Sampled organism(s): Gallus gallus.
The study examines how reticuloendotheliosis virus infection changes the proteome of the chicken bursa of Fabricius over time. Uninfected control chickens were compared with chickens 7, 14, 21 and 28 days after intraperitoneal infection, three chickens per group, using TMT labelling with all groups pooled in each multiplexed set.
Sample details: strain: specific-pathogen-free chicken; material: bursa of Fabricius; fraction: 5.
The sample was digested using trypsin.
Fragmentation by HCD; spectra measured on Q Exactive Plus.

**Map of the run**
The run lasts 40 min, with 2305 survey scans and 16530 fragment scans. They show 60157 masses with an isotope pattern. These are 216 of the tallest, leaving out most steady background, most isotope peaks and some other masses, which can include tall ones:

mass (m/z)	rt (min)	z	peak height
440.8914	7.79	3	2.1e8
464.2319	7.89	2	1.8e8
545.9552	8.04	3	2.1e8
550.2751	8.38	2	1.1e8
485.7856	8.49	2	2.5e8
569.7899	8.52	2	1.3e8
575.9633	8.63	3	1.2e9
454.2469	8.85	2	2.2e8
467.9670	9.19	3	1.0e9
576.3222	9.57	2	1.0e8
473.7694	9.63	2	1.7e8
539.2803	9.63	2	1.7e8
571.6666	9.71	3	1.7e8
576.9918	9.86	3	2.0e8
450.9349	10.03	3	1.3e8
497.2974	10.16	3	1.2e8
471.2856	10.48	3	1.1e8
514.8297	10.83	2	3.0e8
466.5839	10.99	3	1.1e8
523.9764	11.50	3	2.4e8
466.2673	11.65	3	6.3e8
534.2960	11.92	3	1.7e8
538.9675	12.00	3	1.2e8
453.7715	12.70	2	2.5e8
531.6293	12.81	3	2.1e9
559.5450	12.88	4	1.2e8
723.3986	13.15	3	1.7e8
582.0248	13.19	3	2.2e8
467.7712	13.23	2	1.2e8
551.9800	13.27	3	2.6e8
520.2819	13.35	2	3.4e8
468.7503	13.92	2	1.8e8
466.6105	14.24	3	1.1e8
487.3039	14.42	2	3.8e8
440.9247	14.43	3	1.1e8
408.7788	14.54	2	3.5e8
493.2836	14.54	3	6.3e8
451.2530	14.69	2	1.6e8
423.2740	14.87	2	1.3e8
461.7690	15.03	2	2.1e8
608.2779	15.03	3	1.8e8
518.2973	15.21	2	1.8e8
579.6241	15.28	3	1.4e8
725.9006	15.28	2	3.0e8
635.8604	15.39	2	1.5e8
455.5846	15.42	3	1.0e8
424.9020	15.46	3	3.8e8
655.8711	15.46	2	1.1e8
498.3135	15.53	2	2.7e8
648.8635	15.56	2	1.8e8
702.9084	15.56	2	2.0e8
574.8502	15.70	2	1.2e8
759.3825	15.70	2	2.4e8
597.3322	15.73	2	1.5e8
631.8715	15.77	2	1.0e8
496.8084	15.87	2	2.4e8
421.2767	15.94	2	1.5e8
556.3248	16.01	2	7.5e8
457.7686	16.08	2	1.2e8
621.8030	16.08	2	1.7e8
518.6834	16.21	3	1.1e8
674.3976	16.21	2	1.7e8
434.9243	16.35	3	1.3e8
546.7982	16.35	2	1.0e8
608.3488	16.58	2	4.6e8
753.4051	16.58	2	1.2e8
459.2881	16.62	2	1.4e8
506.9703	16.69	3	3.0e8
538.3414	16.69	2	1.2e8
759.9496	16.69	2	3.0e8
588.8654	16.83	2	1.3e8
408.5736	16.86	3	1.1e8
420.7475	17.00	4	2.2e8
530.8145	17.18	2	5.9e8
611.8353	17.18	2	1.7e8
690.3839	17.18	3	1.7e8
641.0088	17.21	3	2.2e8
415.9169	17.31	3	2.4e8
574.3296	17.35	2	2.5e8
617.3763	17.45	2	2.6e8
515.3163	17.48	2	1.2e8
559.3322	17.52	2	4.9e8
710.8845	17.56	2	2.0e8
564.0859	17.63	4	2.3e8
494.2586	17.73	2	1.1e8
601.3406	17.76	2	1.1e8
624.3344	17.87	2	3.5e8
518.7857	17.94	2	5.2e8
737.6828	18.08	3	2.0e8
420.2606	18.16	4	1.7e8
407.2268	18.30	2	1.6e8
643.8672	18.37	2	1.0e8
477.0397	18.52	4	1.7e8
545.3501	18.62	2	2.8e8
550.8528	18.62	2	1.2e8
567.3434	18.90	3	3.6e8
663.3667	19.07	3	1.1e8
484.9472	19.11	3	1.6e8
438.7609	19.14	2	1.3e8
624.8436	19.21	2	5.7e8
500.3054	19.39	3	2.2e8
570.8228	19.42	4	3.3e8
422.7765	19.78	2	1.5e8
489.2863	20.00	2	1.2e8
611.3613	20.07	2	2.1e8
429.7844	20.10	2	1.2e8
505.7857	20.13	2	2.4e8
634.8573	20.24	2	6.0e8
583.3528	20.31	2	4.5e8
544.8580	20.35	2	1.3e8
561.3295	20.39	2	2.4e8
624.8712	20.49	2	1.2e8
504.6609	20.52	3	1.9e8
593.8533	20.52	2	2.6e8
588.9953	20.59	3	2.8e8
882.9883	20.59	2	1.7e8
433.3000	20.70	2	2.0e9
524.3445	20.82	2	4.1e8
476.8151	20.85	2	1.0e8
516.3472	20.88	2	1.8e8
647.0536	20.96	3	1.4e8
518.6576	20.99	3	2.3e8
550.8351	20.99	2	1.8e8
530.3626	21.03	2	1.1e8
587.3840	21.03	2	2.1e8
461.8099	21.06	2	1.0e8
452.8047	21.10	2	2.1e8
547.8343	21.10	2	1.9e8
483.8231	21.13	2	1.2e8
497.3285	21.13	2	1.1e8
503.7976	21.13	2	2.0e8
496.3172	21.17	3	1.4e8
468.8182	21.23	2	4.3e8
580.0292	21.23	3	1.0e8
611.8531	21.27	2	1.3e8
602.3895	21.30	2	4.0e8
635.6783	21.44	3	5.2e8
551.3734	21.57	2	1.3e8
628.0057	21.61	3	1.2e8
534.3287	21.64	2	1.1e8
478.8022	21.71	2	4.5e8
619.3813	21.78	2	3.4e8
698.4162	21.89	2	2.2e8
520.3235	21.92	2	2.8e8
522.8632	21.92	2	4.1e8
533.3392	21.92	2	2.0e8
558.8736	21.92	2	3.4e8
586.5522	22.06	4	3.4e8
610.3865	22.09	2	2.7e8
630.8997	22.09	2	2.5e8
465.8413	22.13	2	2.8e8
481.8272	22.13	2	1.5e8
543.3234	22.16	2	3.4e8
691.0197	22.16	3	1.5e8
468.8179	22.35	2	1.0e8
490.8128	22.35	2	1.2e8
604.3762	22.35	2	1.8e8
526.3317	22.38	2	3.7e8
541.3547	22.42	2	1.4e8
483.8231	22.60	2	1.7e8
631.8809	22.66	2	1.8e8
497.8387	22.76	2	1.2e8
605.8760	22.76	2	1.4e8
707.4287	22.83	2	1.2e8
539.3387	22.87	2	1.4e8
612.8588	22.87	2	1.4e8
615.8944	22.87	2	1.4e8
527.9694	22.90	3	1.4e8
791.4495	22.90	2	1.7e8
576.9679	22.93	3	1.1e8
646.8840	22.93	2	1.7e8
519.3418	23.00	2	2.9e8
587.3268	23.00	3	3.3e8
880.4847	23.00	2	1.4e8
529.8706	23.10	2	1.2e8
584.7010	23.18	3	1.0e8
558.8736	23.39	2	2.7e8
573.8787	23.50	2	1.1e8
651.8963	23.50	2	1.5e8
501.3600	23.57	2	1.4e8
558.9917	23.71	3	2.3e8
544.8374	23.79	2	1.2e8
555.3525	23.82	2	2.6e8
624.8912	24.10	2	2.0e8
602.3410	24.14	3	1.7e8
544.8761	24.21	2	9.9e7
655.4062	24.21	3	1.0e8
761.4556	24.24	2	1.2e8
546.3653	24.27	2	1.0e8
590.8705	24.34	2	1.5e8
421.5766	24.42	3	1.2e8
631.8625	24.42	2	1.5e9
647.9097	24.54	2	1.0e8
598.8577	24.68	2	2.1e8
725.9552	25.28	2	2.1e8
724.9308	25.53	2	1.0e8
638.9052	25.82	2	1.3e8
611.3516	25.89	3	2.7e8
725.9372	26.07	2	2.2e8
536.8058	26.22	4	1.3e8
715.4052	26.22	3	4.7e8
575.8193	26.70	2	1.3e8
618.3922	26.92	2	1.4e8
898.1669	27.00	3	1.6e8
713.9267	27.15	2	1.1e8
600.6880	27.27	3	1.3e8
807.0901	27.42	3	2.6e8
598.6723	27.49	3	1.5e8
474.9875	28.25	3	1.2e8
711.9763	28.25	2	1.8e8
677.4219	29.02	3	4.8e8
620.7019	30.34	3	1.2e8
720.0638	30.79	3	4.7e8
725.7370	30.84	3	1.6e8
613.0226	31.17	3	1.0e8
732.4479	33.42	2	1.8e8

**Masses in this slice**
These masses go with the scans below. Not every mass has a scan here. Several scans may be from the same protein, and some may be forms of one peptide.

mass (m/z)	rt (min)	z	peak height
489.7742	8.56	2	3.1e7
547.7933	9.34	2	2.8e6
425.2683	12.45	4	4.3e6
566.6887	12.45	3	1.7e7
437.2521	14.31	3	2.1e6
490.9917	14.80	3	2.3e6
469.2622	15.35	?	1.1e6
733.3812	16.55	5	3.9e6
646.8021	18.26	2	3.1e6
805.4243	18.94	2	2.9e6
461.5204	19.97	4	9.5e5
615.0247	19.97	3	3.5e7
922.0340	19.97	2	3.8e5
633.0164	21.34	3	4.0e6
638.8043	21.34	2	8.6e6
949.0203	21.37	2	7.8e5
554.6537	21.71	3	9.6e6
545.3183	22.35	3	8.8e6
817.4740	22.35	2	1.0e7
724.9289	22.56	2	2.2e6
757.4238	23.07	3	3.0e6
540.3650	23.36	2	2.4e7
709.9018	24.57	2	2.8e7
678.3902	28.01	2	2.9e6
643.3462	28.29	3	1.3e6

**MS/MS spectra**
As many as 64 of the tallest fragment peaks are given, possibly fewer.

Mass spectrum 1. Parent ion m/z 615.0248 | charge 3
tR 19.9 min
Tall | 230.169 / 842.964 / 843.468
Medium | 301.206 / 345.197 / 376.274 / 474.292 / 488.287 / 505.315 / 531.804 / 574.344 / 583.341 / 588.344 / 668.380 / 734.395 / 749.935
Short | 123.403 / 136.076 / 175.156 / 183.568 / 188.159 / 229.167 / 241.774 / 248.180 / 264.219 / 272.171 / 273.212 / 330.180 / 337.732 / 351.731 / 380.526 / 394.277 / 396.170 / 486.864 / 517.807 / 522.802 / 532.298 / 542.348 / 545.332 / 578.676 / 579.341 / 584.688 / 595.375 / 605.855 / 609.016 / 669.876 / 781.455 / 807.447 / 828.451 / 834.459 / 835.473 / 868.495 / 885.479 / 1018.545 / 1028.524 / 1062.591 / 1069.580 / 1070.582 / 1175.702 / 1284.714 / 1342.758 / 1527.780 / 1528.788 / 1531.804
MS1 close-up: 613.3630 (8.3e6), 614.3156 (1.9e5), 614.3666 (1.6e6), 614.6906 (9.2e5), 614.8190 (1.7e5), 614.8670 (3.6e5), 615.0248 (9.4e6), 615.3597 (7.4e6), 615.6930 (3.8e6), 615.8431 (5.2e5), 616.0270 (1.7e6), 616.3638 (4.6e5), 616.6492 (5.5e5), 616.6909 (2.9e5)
Peptide: [+229.1629]-DK[+229.1629]LC[+57.0215]SIYEK[+229.1629], very strong, 99%
Annotated peaks: imm. Y (136.076); intact tag (230.169); b1+ (345.197); b2++ (351.731); y1+ (376.274); b4++ (488.287); y2+ (505.315); b5-H2O++ (522.802); b5++ (531.804); b6-H2O++ (579.341); b6++ (588.344); precursor-H2O+++ (609.016); y3+ (668.380); b7++ (669.876); b8++ (734.395); y8++ (749.935); y4+ (781.455); y5+ (868.495); y6+ (1028.524); b5+ (1062.591)

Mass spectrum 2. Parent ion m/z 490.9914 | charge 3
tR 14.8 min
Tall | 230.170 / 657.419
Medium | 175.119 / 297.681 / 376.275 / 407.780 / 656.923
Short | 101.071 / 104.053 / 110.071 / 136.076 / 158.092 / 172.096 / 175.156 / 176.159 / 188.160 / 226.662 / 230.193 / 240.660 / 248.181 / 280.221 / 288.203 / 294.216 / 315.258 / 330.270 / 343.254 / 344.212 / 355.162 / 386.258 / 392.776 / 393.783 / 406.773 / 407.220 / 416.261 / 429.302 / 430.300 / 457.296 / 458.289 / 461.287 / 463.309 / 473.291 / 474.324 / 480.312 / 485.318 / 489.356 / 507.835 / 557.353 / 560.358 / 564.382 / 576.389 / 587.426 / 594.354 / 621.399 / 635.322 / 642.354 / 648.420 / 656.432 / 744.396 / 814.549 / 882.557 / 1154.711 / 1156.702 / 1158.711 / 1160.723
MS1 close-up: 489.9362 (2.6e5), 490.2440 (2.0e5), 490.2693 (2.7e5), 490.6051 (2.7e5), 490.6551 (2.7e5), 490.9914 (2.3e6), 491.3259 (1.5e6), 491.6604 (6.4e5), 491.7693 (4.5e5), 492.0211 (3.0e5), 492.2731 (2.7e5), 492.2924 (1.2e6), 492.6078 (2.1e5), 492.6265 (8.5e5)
Peptide: [+229.1629]-NIK[+229.1629]PPSK[+229.1629], very strong, 99%
Annotated peaks: intact tag (230.170); b1+ (344.212); y1+ (376.275); b3++ (407.780); a2+ (429.302); b2+ (457.296); y2+ (463.309); precursor-NH3+++ (485.318); y5++ (507.835); y3+ (560.358); y6++ (564.382); y4+ (657.419); b3+ (814.549)

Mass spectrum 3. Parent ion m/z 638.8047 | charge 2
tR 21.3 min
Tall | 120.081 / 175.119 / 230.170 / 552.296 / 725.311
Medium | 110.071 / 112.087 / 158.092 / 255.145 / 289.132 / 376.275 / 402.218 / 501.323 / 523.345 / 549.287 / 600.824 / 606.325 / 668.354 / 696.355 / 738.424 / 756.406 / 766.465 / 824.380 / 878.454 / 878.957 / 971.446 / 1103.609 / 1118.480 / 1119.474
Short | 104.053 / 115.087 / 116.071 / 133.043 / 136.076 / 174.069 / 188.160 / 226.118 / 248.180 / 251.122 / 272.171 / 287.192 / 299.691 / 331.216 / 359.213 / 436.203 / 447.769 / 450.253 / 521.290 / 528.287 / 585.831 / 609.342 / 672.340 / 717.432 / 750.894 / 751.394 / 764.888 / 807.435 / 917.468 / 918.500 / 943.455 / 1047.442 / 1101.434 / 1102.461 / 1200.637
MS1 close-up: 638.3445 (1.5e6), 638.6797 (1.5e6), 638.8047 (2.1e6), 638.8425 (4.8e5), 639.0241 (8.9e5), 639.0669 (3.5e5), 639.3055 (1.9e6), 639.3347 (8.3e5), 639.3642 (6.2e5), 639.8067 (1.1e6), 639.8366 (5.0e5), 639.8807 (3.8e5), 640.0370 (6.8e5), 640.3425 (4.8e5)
Peptide: [+229.1629]-GYC[+57.0215]DVFMR, very strong, 99%
Annotated peaks: imm. M (104.053); imm. R-NH3 (112.087); imm. F (120.081); imm. C(cam) (133.043); imm. Y (136.076); y1-NH3+ (158.092); y1+ (175.119); intact tag (230.170); b1+ (287.192); y2-NH3+ (289.132); y3-NH3+ (436.203); b2+ (450.253); y4+ (552.296); b4+ (725.311); b5+ (824.380); a6+ (943.455); b6+ (971.446)

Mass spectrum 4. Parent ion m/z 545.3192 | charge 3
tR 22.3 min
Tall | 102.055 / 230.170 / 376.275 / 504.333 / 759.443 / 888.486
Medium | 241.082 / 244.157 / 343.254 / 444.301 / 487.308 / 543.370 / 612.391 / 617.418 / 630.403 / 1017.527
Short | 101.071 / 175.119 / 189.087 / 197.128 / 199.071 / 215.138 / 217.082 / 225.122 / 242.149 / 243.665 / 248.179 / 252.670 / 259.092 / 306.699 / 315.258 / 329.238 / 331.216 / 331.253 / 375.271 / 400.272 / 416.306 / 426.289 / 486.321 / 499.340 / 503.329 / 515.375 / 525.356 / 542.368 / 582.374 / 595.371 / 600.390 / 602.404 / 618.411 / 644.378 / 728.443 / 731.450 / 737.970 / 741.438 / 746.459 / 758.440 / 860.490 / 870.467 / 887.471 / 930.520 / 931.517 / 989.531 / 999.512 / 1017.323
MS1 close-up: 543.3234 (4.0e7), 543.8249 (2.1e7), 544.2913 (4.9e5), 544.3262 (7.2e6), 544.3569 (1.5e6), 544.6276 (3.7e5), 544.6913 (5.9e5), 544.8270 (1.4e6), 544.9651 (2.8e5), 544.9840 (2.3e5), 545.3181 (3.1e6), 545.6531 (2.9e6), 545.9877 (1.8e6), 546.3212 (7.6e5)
Peptide: [+229.1629]-LTVSEEELQK[+229.1629], very strong, 99%
Annotated peaks: imm. Q (101.071); imm. E (102.055); internal-SE-CO (189.087); internal-SE-H2O (199.071); internal-SE (217.082); intact tag (230.170); internal-EE-H2O (241.082); internal-LQ (242.149); y2-NH3++ (244.157); y2++ (252.670); internal-EE (259.092); a1+ (315.258); b1+ (343.254); y1+ (376.275); a2+ (416.306); b2-H2O+ (426.289); b2+ (444.301); y2-H2O+ (486.321); y2-NH3+ (487.308); y2+ (504.333); a3+ (515.375); b3-H2O+ (525.356); b3+ (543.370); y3-NH3+ (600.390); a4+ (602.404); b4-H2O+ (612.391); y3+ (617.418); b4+ (630.403); y4-H2O+ (728.443); a5+ (731.450); b5-H2O+ (741.438); y4+ (746.459); b5+ (759.443); a6+ (860.490); b6-H2O+ (870.467); b6+ (888.486); a7+ (989.531); b7-H2O+ (999.512); b7+ (1017.527)

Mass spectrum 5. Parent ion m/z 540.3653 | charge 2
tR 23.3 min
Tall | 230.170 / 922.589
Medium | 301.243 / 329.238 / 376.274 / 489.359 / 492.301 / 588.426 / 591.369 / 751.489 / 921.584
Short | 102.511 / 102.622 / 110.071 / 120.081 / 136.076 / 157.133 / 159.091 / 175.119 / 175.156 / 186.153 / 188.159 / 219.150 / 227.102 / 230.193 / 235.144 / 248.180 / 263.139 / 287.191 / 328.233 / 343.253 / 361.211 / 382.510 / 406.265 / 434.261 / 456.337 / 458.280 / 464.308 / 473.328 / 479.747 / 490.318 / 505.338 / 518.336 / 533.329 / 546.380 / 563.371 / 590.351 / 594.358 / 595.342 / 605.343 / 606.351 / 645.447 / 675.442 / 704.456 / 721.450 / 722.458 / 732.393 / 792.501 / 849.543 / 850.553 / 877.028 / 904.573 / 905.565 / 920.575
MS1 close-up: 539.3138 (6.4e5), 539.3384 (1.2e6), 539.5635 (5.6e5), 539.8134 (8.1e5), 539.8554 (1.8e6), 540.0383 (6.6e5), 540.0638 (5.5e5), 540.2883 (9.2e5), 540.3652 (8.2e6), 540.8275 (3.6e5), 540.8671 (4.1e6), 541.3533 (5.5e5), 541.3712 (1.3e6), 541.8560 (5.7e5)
Peptide: no peptide assigned

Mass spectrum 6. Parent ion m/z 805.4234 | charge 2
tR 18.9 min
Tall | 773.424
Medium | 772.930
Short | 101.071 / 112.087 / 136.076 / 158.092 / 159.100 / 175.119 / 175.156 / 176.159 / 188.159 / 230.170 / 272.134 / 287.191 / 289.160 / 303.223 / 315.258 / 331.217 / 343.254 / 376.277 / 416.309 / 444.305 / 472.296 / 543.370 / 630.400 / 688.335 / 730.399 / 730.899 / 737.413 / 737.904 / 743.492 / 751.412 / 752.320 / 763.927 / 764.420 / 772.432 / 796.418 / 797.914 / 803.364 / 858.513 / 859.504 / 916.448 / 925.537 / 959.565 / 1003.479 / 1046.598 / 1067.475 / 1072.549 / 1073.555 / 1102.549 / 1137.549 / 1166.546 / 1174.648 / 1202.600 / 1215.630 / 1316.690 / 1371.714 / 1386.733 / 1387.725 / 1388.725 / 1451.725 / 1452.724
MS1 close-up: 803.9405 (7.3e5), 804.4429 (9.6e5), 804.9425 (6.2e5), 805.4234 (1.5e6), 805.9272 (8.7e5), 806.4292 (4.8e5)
Peptide: [+229.1629]-TIVSLDTSQM[+15.9949]NR, very strong, 99%
Annotated peaks: imm. Q (101.071); imm. R-NH3 (112.087); y1-NH3+ (158.092); y1+ (175.119); intact tag (230.170); y2-NH3+ (272.134); y2+ (289.160); a1+ (303.223); b1+ (331.217); a2+ (416.309); b2+ (444.305); b3+ (543.370); b4+ (630.400); y6-CH4SO+ (688.335); b5+ (743.492); precursor-CH4SO++ (773.424); precursor-H2O++ (796.418); y7-CH4SO+ (803.364); b6+ (858.513); y8-CH4SO+ (916.448); b7+ (959.565); y9-CH4SO+ (1003.479); b8+ (1046.598); y9+ (1067.475); y10-CH4SO+ (1102.549); y10+ (1166.546); b9+ (1174.648); y11-CH4SO+ (1215.630)

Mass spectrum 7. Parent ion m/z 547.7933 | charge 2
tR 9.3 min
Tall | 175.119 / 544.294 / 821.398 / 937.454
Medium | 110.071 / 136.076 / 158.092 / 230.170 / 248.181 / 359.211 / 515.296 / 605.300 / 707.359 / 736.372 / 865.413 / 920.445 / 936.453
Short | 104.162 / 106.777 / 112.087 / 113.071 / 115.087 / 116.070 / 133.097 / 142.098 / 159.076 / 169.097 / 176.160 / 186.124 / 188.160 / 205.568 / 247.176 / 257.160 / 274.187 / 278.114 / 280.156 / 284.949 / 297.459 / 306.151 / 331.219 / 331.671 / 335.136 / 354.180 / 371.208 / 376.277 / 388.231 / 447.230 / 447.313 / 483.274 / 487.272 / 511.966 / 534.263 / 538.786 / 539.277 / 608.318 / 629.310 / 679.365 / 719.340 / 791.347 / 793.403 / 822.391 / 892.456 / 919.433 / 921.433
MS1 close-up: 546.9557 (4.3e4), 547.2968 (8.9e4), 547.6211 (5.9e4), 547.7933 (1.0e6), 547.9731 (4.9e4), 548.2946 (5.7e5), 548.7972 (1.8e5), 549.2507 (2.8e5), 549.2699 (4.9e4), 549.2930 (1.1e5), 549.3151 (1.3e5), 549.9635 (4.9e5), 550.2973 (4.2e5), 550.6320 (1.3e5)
Peptide: [+229.1629]-EQGYNVR, very strong, 99%
Annotated peaks: imm. R-NH3 (112.087); imm. Y (136.076); y1-NH3+ (158.092); y1+ (175.119); intact tag (230.170); y2-NH3+ (257.160); y2+ (274.187); internal-YN (278.114); a1+ (331.219); internal-GYN (335.136); b1+ (359.211); y3-NH3+ (371.208); y3+ (388.231); b2+ (487.272); y4-NH3+ (534.263); precursor-H2O++ (538.786); precursor-NH3++ (539.277); b3+ (544.294); y5+ (608.318); a4+ (679.365); b4+ (707.359); y6-NH3+ (719.340); y6+ (736.372); a5+ (793.403); b5+ (821.398)

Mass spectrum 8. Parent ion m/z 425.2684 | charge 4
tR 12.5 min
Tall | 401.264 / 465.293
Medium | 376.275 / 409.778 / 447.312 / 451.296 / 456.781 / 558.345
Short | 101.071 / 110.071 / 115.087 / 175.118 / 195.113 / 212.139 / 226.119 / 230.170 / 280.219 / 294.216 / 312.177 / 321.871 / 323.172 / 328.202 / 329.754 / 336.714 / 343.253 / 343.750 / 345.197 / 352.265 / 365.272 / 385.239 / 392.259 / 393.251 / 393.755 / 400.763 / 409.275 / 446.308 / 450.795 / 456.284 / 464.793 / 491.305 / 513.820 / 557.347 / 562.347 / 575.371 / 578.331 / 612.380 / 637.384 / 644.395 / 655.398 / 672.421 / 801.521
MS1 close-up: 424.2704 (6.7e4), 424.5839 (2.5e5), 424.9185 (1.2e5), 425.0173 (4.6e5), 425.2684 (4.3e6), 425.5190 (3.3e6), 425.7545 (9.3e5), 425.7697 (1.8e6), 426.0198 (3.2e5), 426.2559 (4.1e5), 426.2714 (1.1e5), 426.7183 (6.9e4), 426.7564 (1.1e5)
Peptide: [+229.1629]-K[+229.1629]VDQPPQAK[+229.1629], very strong, 99%
Annotated peaks: imm. Q (101.071); internal-PP (195.113); internal-QP (226.119); intact tag (230.170); b1++ (294.216); internal-QPP (323.172); y4-NH3++ (328.202); y4++ (336.714); b2++ (343.750); y1+ (376.275); y5++ (385.239); b3-H2O++ (392.259); b3++ (401.264); y2+ (447.312); b4-H2O++ (456.284); b4-NH3++ (456.781); b4++ (465.293); b5++ (513.820); y3-NH3+ (558.345); b6++ (562.347); y3+ (575.371); y4-NH3+ (655.398); y4+ (672.421); b3+ (801.521)

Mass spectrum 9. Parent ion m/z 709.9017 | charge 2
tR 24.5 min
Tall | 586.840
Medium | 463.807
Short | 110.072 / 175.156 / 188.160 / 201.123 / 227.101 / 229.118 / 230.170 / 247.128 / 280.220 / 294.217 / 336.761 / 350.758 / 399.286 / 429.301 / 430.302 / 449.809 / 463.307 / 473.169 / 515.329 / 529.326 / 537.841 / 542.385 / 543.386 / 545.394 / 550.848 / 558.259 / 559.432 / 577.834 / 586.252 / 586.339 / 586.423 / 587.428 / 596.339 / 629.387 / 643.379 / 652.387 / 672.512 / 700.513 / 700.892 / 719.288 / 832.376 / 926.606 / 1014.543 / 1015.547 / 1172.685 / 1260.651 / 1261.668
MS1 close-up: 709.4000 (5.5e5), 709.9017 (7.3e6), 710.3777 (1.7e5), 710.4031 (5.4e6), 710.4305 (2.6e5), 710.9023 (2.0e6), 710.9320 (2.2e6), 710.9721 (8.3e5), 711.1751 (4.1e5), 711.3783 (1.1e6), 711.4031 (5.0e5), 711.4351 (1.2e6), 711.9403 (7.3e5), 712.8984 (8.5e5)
Peptide: [+229.1629]-K[+229.1629]LPEMDID, very strong, 99%
Annotated peaks: internal-PE (227.101); y2-H2O+ (229.118); intact tag (230.170); y2+ (247.128); b4++ (463.807); internal-PEMD (473.169); b5++ (529.326); a1+ (559.432); b6-H2O++ (577.834); internal-PEMDI (586.252); b6++ (586.840); b1+ (587.428); b7++ (643.379); a2+ (672.512); b2+ (700.513); precursor-H2O++ (700.892); y6+ (719.288); y7+ (832.376); b4+ (926.606); b6+ (1172.685)

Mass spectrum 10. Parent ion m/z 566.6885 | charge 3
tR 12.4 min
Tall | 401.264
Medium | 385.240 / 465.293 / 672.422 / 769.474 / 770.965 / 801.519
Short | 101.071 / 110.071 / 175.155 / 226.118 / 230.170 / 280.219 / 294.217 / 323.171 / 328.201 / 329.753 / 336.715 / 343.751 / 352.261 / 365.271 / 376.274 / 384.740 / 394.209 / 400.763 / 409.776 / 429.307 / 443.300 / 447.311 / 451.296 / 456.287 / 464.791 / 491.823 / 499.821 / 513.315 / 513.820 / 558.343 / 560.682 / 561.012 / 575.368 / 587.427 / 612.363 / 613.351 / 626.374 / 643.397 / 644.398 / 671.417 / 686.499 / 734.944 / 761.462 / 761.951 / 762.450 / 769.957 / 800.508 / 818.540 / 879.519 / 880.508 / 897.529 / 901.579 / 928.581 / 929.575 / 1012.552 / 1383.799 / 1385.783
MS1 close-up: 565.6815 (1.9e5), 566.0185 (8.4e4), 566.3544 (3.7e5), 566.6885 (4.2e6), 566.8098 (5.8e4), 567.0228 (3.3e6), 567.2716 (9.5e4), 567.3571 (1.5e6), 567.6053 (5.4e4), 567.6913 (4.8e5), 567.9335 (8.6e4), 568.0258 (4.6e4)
The same neutral mass as scan 8, at another charge and at about the same time. The peaks in common include scan 8's b4++, b5++, y1+, y2+, y3+, y4+, y4++ and y5++.
Peptide: [+229.1629]-K[+229.1629]VDQPPQAK[+229.1629], very strong, 99%
Annotated peaks: imm. Q (101.071); internal-QP (226.118); intact tag (230.170); b1++ (294.217); internal-QPP (323.171); y4-NH3++ (328.201); y4++ (336.715); b2++ (343.751); y1+ (376.274); y5++ (385.240); internal-PPQA (394.209); b3++ (401.264); y2+ (447.311); b4-H2O++ (456.287); b4++ (465.293); b5++ (513.820); y3-NH3+ (558.343); precursor-H2O+++ (560.682); precursor-NH3+++ (561.012); y3+ (575.368); b1+ (587.427); b7++ (626.374); y4+ (672.422); b2+ (686.499); y5+ (769.474); b3+ (801.519); y6-NH3+ (880.508); y6+ (897.529); a4+ (901.579); b4+ (929.575); y7+ (1012.552)

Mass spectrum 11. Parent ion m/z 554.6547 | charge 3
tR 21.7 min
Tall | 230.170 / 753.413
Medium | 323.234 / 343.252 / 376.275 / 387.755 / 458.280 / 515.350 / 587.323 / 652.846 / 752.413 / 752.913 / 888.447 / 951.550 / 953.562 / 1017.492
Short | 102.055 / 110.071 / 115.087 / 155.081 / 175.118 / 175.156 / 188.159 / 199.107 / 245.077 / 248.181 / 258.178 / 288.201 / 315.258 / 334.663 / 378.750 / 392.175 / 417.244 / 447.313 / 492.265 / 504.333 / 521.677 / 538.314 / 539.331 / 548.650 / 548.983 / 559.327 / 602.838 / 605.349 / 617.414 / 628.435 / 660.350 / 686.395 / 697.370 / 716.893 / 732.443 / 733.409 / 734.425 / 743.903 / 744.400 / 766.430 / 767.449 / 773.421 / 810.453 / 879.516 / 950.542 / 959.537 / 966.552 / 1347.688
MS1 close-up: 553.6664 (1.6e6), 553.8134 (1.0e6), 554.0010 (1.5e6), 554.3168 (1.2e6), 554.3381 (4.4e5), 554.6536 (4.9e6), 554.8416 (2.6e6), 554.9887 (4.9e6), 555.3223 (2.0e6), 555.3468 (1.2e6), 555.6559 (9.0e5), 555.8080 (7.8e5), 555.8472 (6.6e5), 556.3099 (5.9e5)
Peptide: [+229.1629]-LDEVSDELRK[+229.1629], very strong, 99%
Annotated peaks: imm. E (102.055); intact tag (230.170); internal-DE (245.077); y2-NH3++ (258.178); a1+ (315.258); y3++ (323.234); b1+ (343.252); y1+ (376.275); y4-H2O++ (378.750); y4++ (387.755); b2+ (458.280); y2-NH3+ (515.350); y7++ (538.314); precursor-H2O+++ (548.650); precursor-NH3+++ (548.983); a3+ (559.327); b3+ (587.323); y8++ (602.838); y3-NH3+ (628.435); y9++ (660.350); b4+ (686.395); b5+ (773.421); b6+ (888.447); y6-NH3+ (959.537); b7+ (1017.492)

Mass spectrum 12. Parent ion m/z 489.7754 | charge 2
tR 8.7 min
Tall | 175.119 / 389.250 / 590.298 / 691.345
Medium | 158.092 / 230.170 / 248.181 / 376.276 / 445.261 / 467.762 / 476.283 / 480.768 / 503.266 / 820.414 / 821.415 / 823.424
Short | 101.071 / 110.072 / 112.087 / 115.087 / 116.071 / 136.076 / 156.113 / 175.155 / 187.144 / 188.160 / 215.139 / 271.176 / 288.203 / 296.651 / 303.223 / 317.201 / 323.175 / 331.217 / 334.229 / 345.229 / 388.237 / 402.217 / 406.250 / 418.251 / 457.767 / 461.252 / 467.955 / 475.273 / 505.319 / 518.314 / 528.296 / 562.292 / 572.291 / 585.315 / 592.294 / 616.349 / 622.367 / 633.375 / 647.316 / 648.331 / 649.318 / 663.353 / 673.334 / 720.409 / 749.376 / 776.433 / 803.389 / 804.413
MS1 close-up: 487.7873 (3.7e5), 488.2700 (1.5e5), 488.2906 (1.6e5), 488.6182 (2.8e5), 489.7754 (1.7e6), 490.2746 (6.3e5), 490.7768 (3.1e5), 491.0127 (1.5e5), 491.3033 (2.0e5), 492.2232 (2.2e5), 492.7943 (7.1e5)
Peptide: [+229.1629]-TSGDTIR, moderate, 65%; or [+229.1629]-TGDSTIR, very weak, 20%; or something unlisted, very weak, 15%
The fragments do not clearly separate these candidates.
Annotated peaks for the first candidate: imm. R-NH3 (112.087); y1-NH3+ (158.092); y1+ (175.119); internal-TI-CO (187.144); internal-TI (215.139); intact tag (230.170); y2-NH3+ (271.176); y2+ (288.203); a1+ (303.223); b1+ (331.217); y3+ (389.250); b2+ (418.251); b3+ (475.273); precursor-H2O++ (480.768); b4-H2O+ (572.291); b4+ (590.298); y6+ (648.331); a5+ (663.353); b5-H2O+ (673.334); b5+ (691.345)

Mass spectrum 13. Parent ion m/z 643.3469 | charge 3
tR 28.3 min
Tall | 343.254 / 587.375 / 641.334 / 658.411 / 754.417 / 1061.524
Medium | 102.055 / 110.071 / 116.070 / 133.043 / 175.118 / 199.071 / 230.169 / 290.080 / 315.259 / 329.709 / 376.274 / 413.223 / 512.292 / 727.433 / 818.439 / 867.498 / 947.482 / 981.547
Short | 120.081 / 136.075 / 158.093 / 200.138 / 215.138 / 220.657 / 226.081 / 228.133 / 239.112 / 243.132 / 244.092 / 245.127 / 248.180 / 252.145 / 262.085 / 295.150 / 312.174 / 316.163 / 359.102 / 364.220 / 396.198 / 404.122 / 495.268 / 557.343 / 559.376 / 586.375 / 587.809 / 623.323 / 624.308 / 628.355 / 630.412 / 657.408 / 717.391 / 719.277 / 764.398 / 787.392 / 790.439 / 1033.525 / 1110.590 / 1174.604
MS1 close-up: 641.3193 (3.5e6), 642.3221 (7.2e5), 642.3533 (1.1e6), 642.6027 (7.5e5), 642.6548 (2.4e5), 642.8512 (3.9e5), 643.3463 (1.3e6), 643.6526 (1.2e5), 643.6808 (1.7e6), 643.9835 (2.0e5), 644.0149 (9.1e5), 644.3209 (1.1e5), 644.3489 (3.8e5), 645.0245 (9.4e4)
Peptide: [+229.1629]-LPFAC[+57.0215]ENIIEVTHR, very strong, 99%
Annotated peaks: imm. E (102.055); imm. H (110.071); imm. F (120.081); imm. C(cam) (133.043); y1-NH3+ (158.093); y1+ (175.118); internal-NI-CO (200.138); internal-IE-CO (215.138); internal-EN-H2O (226.081); internal-NI (228.133); intact tag (230.169); internal-TH (239.112); internal-IE (243.132); internal-EN (244.092); internal-PF (245.127); internal-C[+57.0215]E-CO (262.085); internal-C[+57.0215]E (290.080); y2-NH3+ (295.150); y2+ (312.174); a1+ (315.259); internal-PFA (316.163); b1+ (343.254); y3-NH3+ (396.198); internal-C[+57.0215]EN (404.122); y3+ (413.223); y4-NH3+ (495.268); y4+ (512.292); a3+ (559.376); b3+ (587.375); y5-H2O+ (623.323); y5-NH3+ (624.308); a4+ (630.412); y5+ (641.334); b4+ (658.411); internal-PFAC[+57.0215]EN (719.277); y6+ (754.417); b5+ (818.439); y7+ (867.498); b6+ (947.482); y8+ (981.547); a7+ (1033.525); b7+ (1061.524); y9+ (1110.590); b8+ (1174.604)

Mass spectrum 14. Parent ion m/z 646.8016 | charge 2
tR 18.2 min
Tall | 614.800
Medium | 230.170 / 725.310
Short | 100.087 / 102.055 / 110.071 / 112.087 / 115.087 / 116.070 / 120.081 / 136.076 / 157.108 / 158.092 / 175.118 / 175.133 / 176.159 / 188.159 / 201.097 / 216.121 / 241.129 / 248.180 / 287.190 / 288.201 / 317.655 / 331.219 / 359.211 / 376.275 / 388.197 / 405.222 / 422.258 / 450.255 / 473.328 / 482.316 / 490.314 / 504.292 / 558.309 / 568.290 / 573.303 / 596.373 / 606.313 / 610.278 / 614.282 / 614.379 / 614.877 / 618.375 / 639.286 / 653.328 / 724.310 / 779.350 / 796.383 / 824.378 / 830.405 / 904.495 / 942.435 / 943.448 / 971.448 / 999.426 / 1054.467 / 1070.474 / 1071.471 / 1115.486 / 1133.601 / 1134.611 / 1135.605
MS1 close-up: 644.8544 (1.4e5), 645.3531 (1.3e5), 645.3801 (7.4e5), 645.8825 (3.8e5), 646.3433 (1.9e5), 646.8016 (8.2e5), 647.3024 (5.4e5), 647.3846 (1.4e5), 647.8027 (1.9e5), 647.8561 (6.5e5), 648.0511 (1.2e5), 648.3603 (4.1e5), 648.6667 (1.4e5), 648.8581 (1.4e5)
Against scan 3, the neutral mass is about 15.99 Da heavier. The peaks in common include scan 3's b1+, b2+, b4+, b5+, b6+ and y1+. Moved by the same mass: that scan's y4+ to 568.290.
Peptide: [+229.1629]-GYC[+57.0215]DVFM[+15.9949]R, very strong, 99%
Annotated peaks: imm. R-NH3 (112.087); imm. F (120.081); imm. Y (136.076); y1-H2O+ (157.108); y1-NH3+ (158.092); y1+ (175.118); intact tag (230.170); b1+ (287.190); y3-CH4SO+ (405.222); a2+ (422.258); b2+ (450.255); y4-CH4SO+ (504.292); y4+ (568.290); b3+ (610.278); precursor-CH4SO++ (614.800); b4+ (725.310); y6-CH4SO+ (779.350); a5+ (796.383); b5+ (824.378); a6+ (943.448); b6+ (971.448)

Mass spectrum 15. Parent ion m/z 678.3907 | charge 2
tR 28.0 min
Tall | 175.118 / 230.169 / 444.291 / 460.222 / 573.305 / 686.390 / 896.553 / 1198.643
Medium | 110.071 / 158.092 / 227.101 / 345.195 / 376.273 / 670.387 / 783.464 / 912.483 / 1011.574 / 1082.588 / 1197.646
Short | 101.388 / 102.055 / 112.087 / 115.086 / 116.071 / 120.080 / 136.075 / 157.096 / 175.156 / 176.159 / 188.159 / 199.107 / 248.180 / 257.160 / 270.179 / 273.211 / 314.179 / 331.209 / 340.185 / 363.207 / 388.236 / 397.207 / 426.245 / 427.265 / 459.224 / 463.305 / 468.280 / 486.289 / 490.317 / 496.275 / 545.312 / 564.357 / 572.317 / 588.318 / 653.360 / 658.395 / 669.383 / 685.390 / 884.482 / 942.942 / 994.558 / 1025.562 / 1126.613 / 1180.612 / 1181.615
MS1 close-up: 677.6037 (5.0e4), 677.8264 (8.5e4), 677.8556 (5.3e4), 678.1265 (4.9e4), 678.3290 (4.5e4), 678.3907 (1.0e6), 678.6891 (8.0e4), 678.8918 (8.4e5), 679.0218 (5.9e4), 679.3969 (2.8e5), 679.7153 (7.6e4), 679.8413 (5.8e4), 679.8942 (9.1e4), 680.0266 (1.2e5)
Peptide: [+229.1629]-DDILPELGVR, very strong, 99%
Annotated peaks: imm. E (102.055); imm. R-NH3 (112.087); internal-GV (157.096); y1-NH3+ (158.092); y1+ (175.118); internal-PE-CO (199.107); internal-PE (227.101); intact tag (230.169); y2-NH3+ (257.160); internal-LGV (270.179); y3-NH3+ (314.179); y3+ (331.209); internal-LPE (340.185); b1+ (345.195); internal-PELG (397.207); y4-NH3+ (427.265); y4+ (444.291); b2+ (460.222); internal-PELGV (496.275); a3+ (545.312); b3+ (573.305); y6-NH3+ (653.360); a4+ (658.395); precursor-H2O++ (669.383); y6+ (670.387); b4+ (686.390); y7+ (783.464); a6+ (884.482); y8+ (896.553); b6+ (912.483); y9-NH3+ (994.558); y9+ (1011.574); b7+ (1025.562); b8+ (1082.588)

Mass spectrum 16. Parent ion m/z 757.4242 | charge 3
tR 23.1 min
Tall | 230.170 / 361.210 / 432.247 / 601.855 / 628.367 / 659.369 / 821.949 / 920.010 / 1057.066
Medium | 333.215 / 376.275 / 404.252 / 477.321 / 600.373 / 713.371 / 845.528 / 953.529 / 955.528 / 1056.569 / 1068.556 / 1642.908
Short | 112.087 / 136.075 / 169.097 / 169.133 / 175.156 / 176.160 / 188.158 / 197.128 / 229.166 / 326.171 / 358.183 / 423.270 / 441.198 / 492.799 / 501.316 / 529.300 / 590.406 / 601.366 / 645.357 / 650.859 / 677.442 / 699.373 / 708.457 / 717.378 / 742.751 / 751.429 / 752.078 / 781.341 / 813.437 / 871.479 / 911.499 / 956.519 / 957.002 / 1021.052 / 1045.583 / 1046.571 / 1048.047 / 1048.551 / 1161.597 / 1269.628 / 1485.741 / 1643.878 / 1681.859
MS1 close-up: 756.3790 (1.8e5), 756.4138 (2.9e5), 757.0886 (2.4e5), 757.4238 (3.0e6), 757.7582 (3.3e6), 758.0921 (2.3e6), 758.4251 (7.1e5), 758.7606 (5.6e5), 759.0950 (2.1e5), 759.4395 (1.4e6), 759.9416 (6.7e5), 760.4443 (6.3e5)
Peptide: [+229.1629]-MAPVPLDDSNRPASLTK[+229.1629], very strong, 99%
Annotated peaks: imm. R-NH3 (112.087); internal-AP (169.097); internal-PV-CO (169.133); internal-PV (197.128); intact tag (230.170); internal-PLD (326.171); a1+ (333.215); internal-SNR (358.183); b1+ (361.210); y1+ (376.275); a2+ (404.252); y6++ (423.270); b2+ (432.247); internal-PLDD (441.198); y2+ (477.321); y7++ (501.316); b3+ (529.300); y3+ (590.406); a4+ (600.373); y9++ (601.855); b4+ (628.367); y10-NH3++ (650.859); y10++ (659.369); y4+ (677.442); b11++ (713.371); y13-NH3++ (813.437); y13++ (821.949); y6+ (845.528); y14++ (871.479); y15-NH3++ (911.499); y15++ (920.010); b7+ (953.529); y16++ (955.528); b8+ (1068.556); b10+ (1269.628)

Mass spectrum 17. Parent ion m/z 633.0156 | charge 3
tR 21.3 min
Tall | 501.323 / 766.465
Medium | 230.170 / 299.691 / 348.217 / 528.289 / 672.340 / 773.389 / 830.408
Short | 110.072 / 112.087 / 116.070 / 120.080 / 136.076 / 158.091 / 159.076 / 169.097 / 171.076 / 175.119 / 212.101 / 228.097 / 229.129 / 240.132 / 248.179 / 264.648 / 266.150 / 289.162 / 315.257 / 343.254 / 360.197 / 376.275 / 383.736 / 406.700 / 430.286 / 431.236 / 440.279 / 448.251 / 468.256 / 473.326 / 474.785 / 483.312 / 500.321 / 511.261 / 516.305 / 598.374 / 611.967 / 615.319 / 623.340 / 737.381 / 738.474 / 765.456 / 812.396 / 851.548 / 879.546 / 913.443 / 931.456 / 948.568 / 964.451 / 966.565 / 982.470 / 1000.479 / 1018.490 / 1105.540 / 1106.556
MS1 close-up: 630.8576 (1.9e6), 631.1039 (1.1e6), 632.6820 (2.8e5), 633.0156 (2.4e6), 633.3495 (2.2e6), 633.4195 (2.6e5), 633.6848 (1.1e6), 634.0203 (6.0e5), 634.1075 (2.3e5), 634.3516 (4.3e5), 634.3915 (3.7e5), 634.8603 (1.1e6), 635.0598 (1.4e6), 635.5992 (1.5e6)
Peptide: [+229.1629]-LSAPPALSTGTGSPAAGGR, very strong, 99%
Annotated peaks: imm. R-NH3 (112.087); y1-NH3+ (158.091); internal-SA (159.076); internal-AP (169.097); y1+ (175.119); intact tag (230.170); internal-PAA (240.132); y6++ (264.648); internal-APP (266.150); y3+ (289.162); a1+ (315.257); b1+ (343.254); y4+ (360.197); y10-H2O++ (406.700); b2+ (430.286); y5+ (431.236); a3+ (473.326); b3-H2O+ (483.312); b3+ (501.323); y6-NH3+ (511.261); y6+ (528.289); b4+ (598.374); y7+ (615.319); y8+ (672.340); a6+ (738.474); b6+ (766.465); y9+ (773.389); y10-H2O+ (812.396); y10+ (830.408); a7+ (851.548); b7+ (879.546); y11-H2O+ (913.443); y11+ (931.456); b8-H2O+ (948.568); y12-H2O+ (1000.479); y12+ (1018.490)

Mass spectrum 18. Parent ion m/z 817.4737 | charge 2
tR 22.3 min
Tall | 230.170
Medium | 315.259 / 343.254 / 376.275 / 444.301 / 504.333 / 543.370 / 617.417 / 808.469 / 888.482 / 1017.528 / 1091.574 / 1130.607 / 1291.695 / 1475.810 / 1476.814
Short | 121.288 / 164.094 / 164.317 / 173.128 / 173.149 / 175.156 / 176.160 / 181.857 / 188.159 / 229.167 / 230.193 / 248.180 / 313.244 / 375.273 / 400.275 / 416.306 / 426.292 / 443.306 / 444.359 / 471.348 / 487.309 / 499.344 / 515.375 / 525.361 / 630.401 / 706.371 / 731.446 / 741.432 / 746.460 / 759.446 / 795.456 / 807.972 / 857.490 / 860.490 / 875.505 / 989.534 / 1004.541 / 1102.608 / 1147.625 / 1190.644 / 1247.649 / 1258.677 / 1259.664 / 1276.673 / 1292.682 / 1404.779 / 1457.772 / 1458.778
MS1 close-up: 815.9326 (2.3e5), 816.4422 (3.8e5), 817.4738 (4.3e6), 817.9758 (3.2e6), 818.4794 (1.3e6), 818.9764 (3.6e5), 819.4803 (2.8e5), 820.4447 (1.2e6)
The same neutral mass as scan 4, in a different charge state and at about the same time. Recurring here: scan 4's b4+, b5+, b6+, b7+, y1+, y2+, y3+ and y4+.
Peptide: [+229.1629]-LTVSEEELQK[+229.1629], very strong, 99%
Annotated peaks: intact tag (230.170); a1+ (315.259); b1+ (343.254); y1+ (376.275); a2+ (416.306); b2-H2O+ (426.292); b2+ (444.301); y2-NH3+ (487.309); y2+ (504.333); a3+ (515.375); b3-H2O+ (525.361); b3+ (543.370); y3+ (617.417); b4+ (630.401); a5+ (731.446); b5-H2O+ (741.432); y4+ (746.460); b5+ (759.446); precursor-H2O++ (808.469); y5-H2O+ (857.490); a6+ (860.490); y5+ (875.505); b6+ (888.482); a7+ (989.534); y6+ (1004.541); b7+ (1017.528); y7+ (1091.574); b8+ (1130.607); y8+ (1190.644); b9+ (1258.677); y9+ (1291.695)

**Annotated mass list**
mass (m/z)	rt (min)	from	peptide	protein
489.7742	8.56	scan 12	[+229.1629]-TSGDTIR (uncertain)	TCP1, if the peptide is right
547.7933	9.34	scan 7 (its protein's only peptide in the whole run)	[+229.1629]-EQGYNVR	HECTD3 (rests on one peptide)
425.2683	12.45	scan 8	[+229.1629]-K[+229.1629]VDQPPQAK[+229.1629]	HSPA4
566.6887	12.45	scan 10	[+229.1629]-K[+229.1629]VDQPPQAK[+229.1629]	HSPA4
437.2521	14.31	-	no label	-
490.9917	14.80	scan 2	[+229.1629]-NIK[+229.1629]PPSK[+229.1629]	METTL18
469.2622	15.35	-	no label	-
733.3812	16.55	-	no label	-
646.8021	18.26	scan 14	[+229.1629]-GYC[+57.0215]DVFM[+15.9949]R	Disintegrin and metalloproteinase domain-containing protein 10 (Q5F3N4)
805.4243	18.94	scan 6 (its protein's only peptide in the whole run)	[+229.1629]-TIVSLDTSQM[+15.9949]NR	AGPS (rests on one peptide)
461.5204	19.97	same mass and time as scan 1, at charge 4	[+229.1629]-DK[+229.1629]LC[+57.0215]SIYEK[+229.1629]	HSPA4
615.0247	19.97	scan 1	[+229.1629]-DK[+229.1629]LC[+57.0215]SIYEK[+229.1629]	HSPA4
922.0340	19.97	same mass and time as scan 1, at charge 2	[+229.1629]-DK[+229.1629]LC[+57.0215]SIYEK[+229.1629]	HSPA4
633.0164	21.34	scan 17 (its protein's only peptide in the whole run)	[+229.1629]-LSAPPALSTGTGSPAAGGR	CORO1B (rests on one peptide)
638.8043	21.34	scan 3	[+229.1629]-GYC[+57.0215]DVFMR	Disintegrin and metalloproteinase domain-containing protein 10 (Q5F3N4)
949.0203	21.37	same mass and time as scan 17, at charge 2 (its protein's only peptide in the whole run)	[+229.1629]-LSAPPALSTGTGSPAAGGR	CORO1B (rests on one peptide)
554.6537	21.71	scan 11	[+229.1629]-LDEVSDELRK[+229.1629]	RRBP1
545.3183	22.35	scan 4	[+229.1629]-LTVSEEELQK[+229.1629]	RRBP1
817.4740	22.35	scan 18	[+229.1629]-LTVSEEELQK[+229.1629]	RRBP1
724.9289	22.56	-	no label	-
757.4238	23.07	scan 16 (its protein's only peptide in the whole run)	[+229.1629]-MAPVPLDDSNRPASLTK[+229.1629]	BCLAF1 (rests on one peptide)
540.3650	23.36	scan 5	no label	-
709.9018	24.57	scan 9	[+229.1629]-K[+229.1629]LPEMDID	HSPA4
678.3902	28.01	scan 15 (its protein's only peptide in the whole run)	[+229.1629]-DDILPELGVR	CARS1 (rests on one peptide)
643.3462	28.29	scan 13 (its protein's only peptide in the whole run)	[+229.1629]-LPFAC[+57.0215]ENIIEVTHR	TRMT61B (rests on one peptide)

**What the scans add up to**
- Scans 1, 8, 9 and 10: 3 peptides of Heat shock 70 kDa protein 4 (HSPA4, A0A1D5PPF8). These scans cover residues 560-568, 630-638 and 833-840 of its 840 residues.
- Scans 4, 11 and 18: 2 peptides of Ribosome binding protein 1 (RRBP1, A0A8V0Z8S8). These scans cover residues 474-483 and 752-761 of its 997 residues.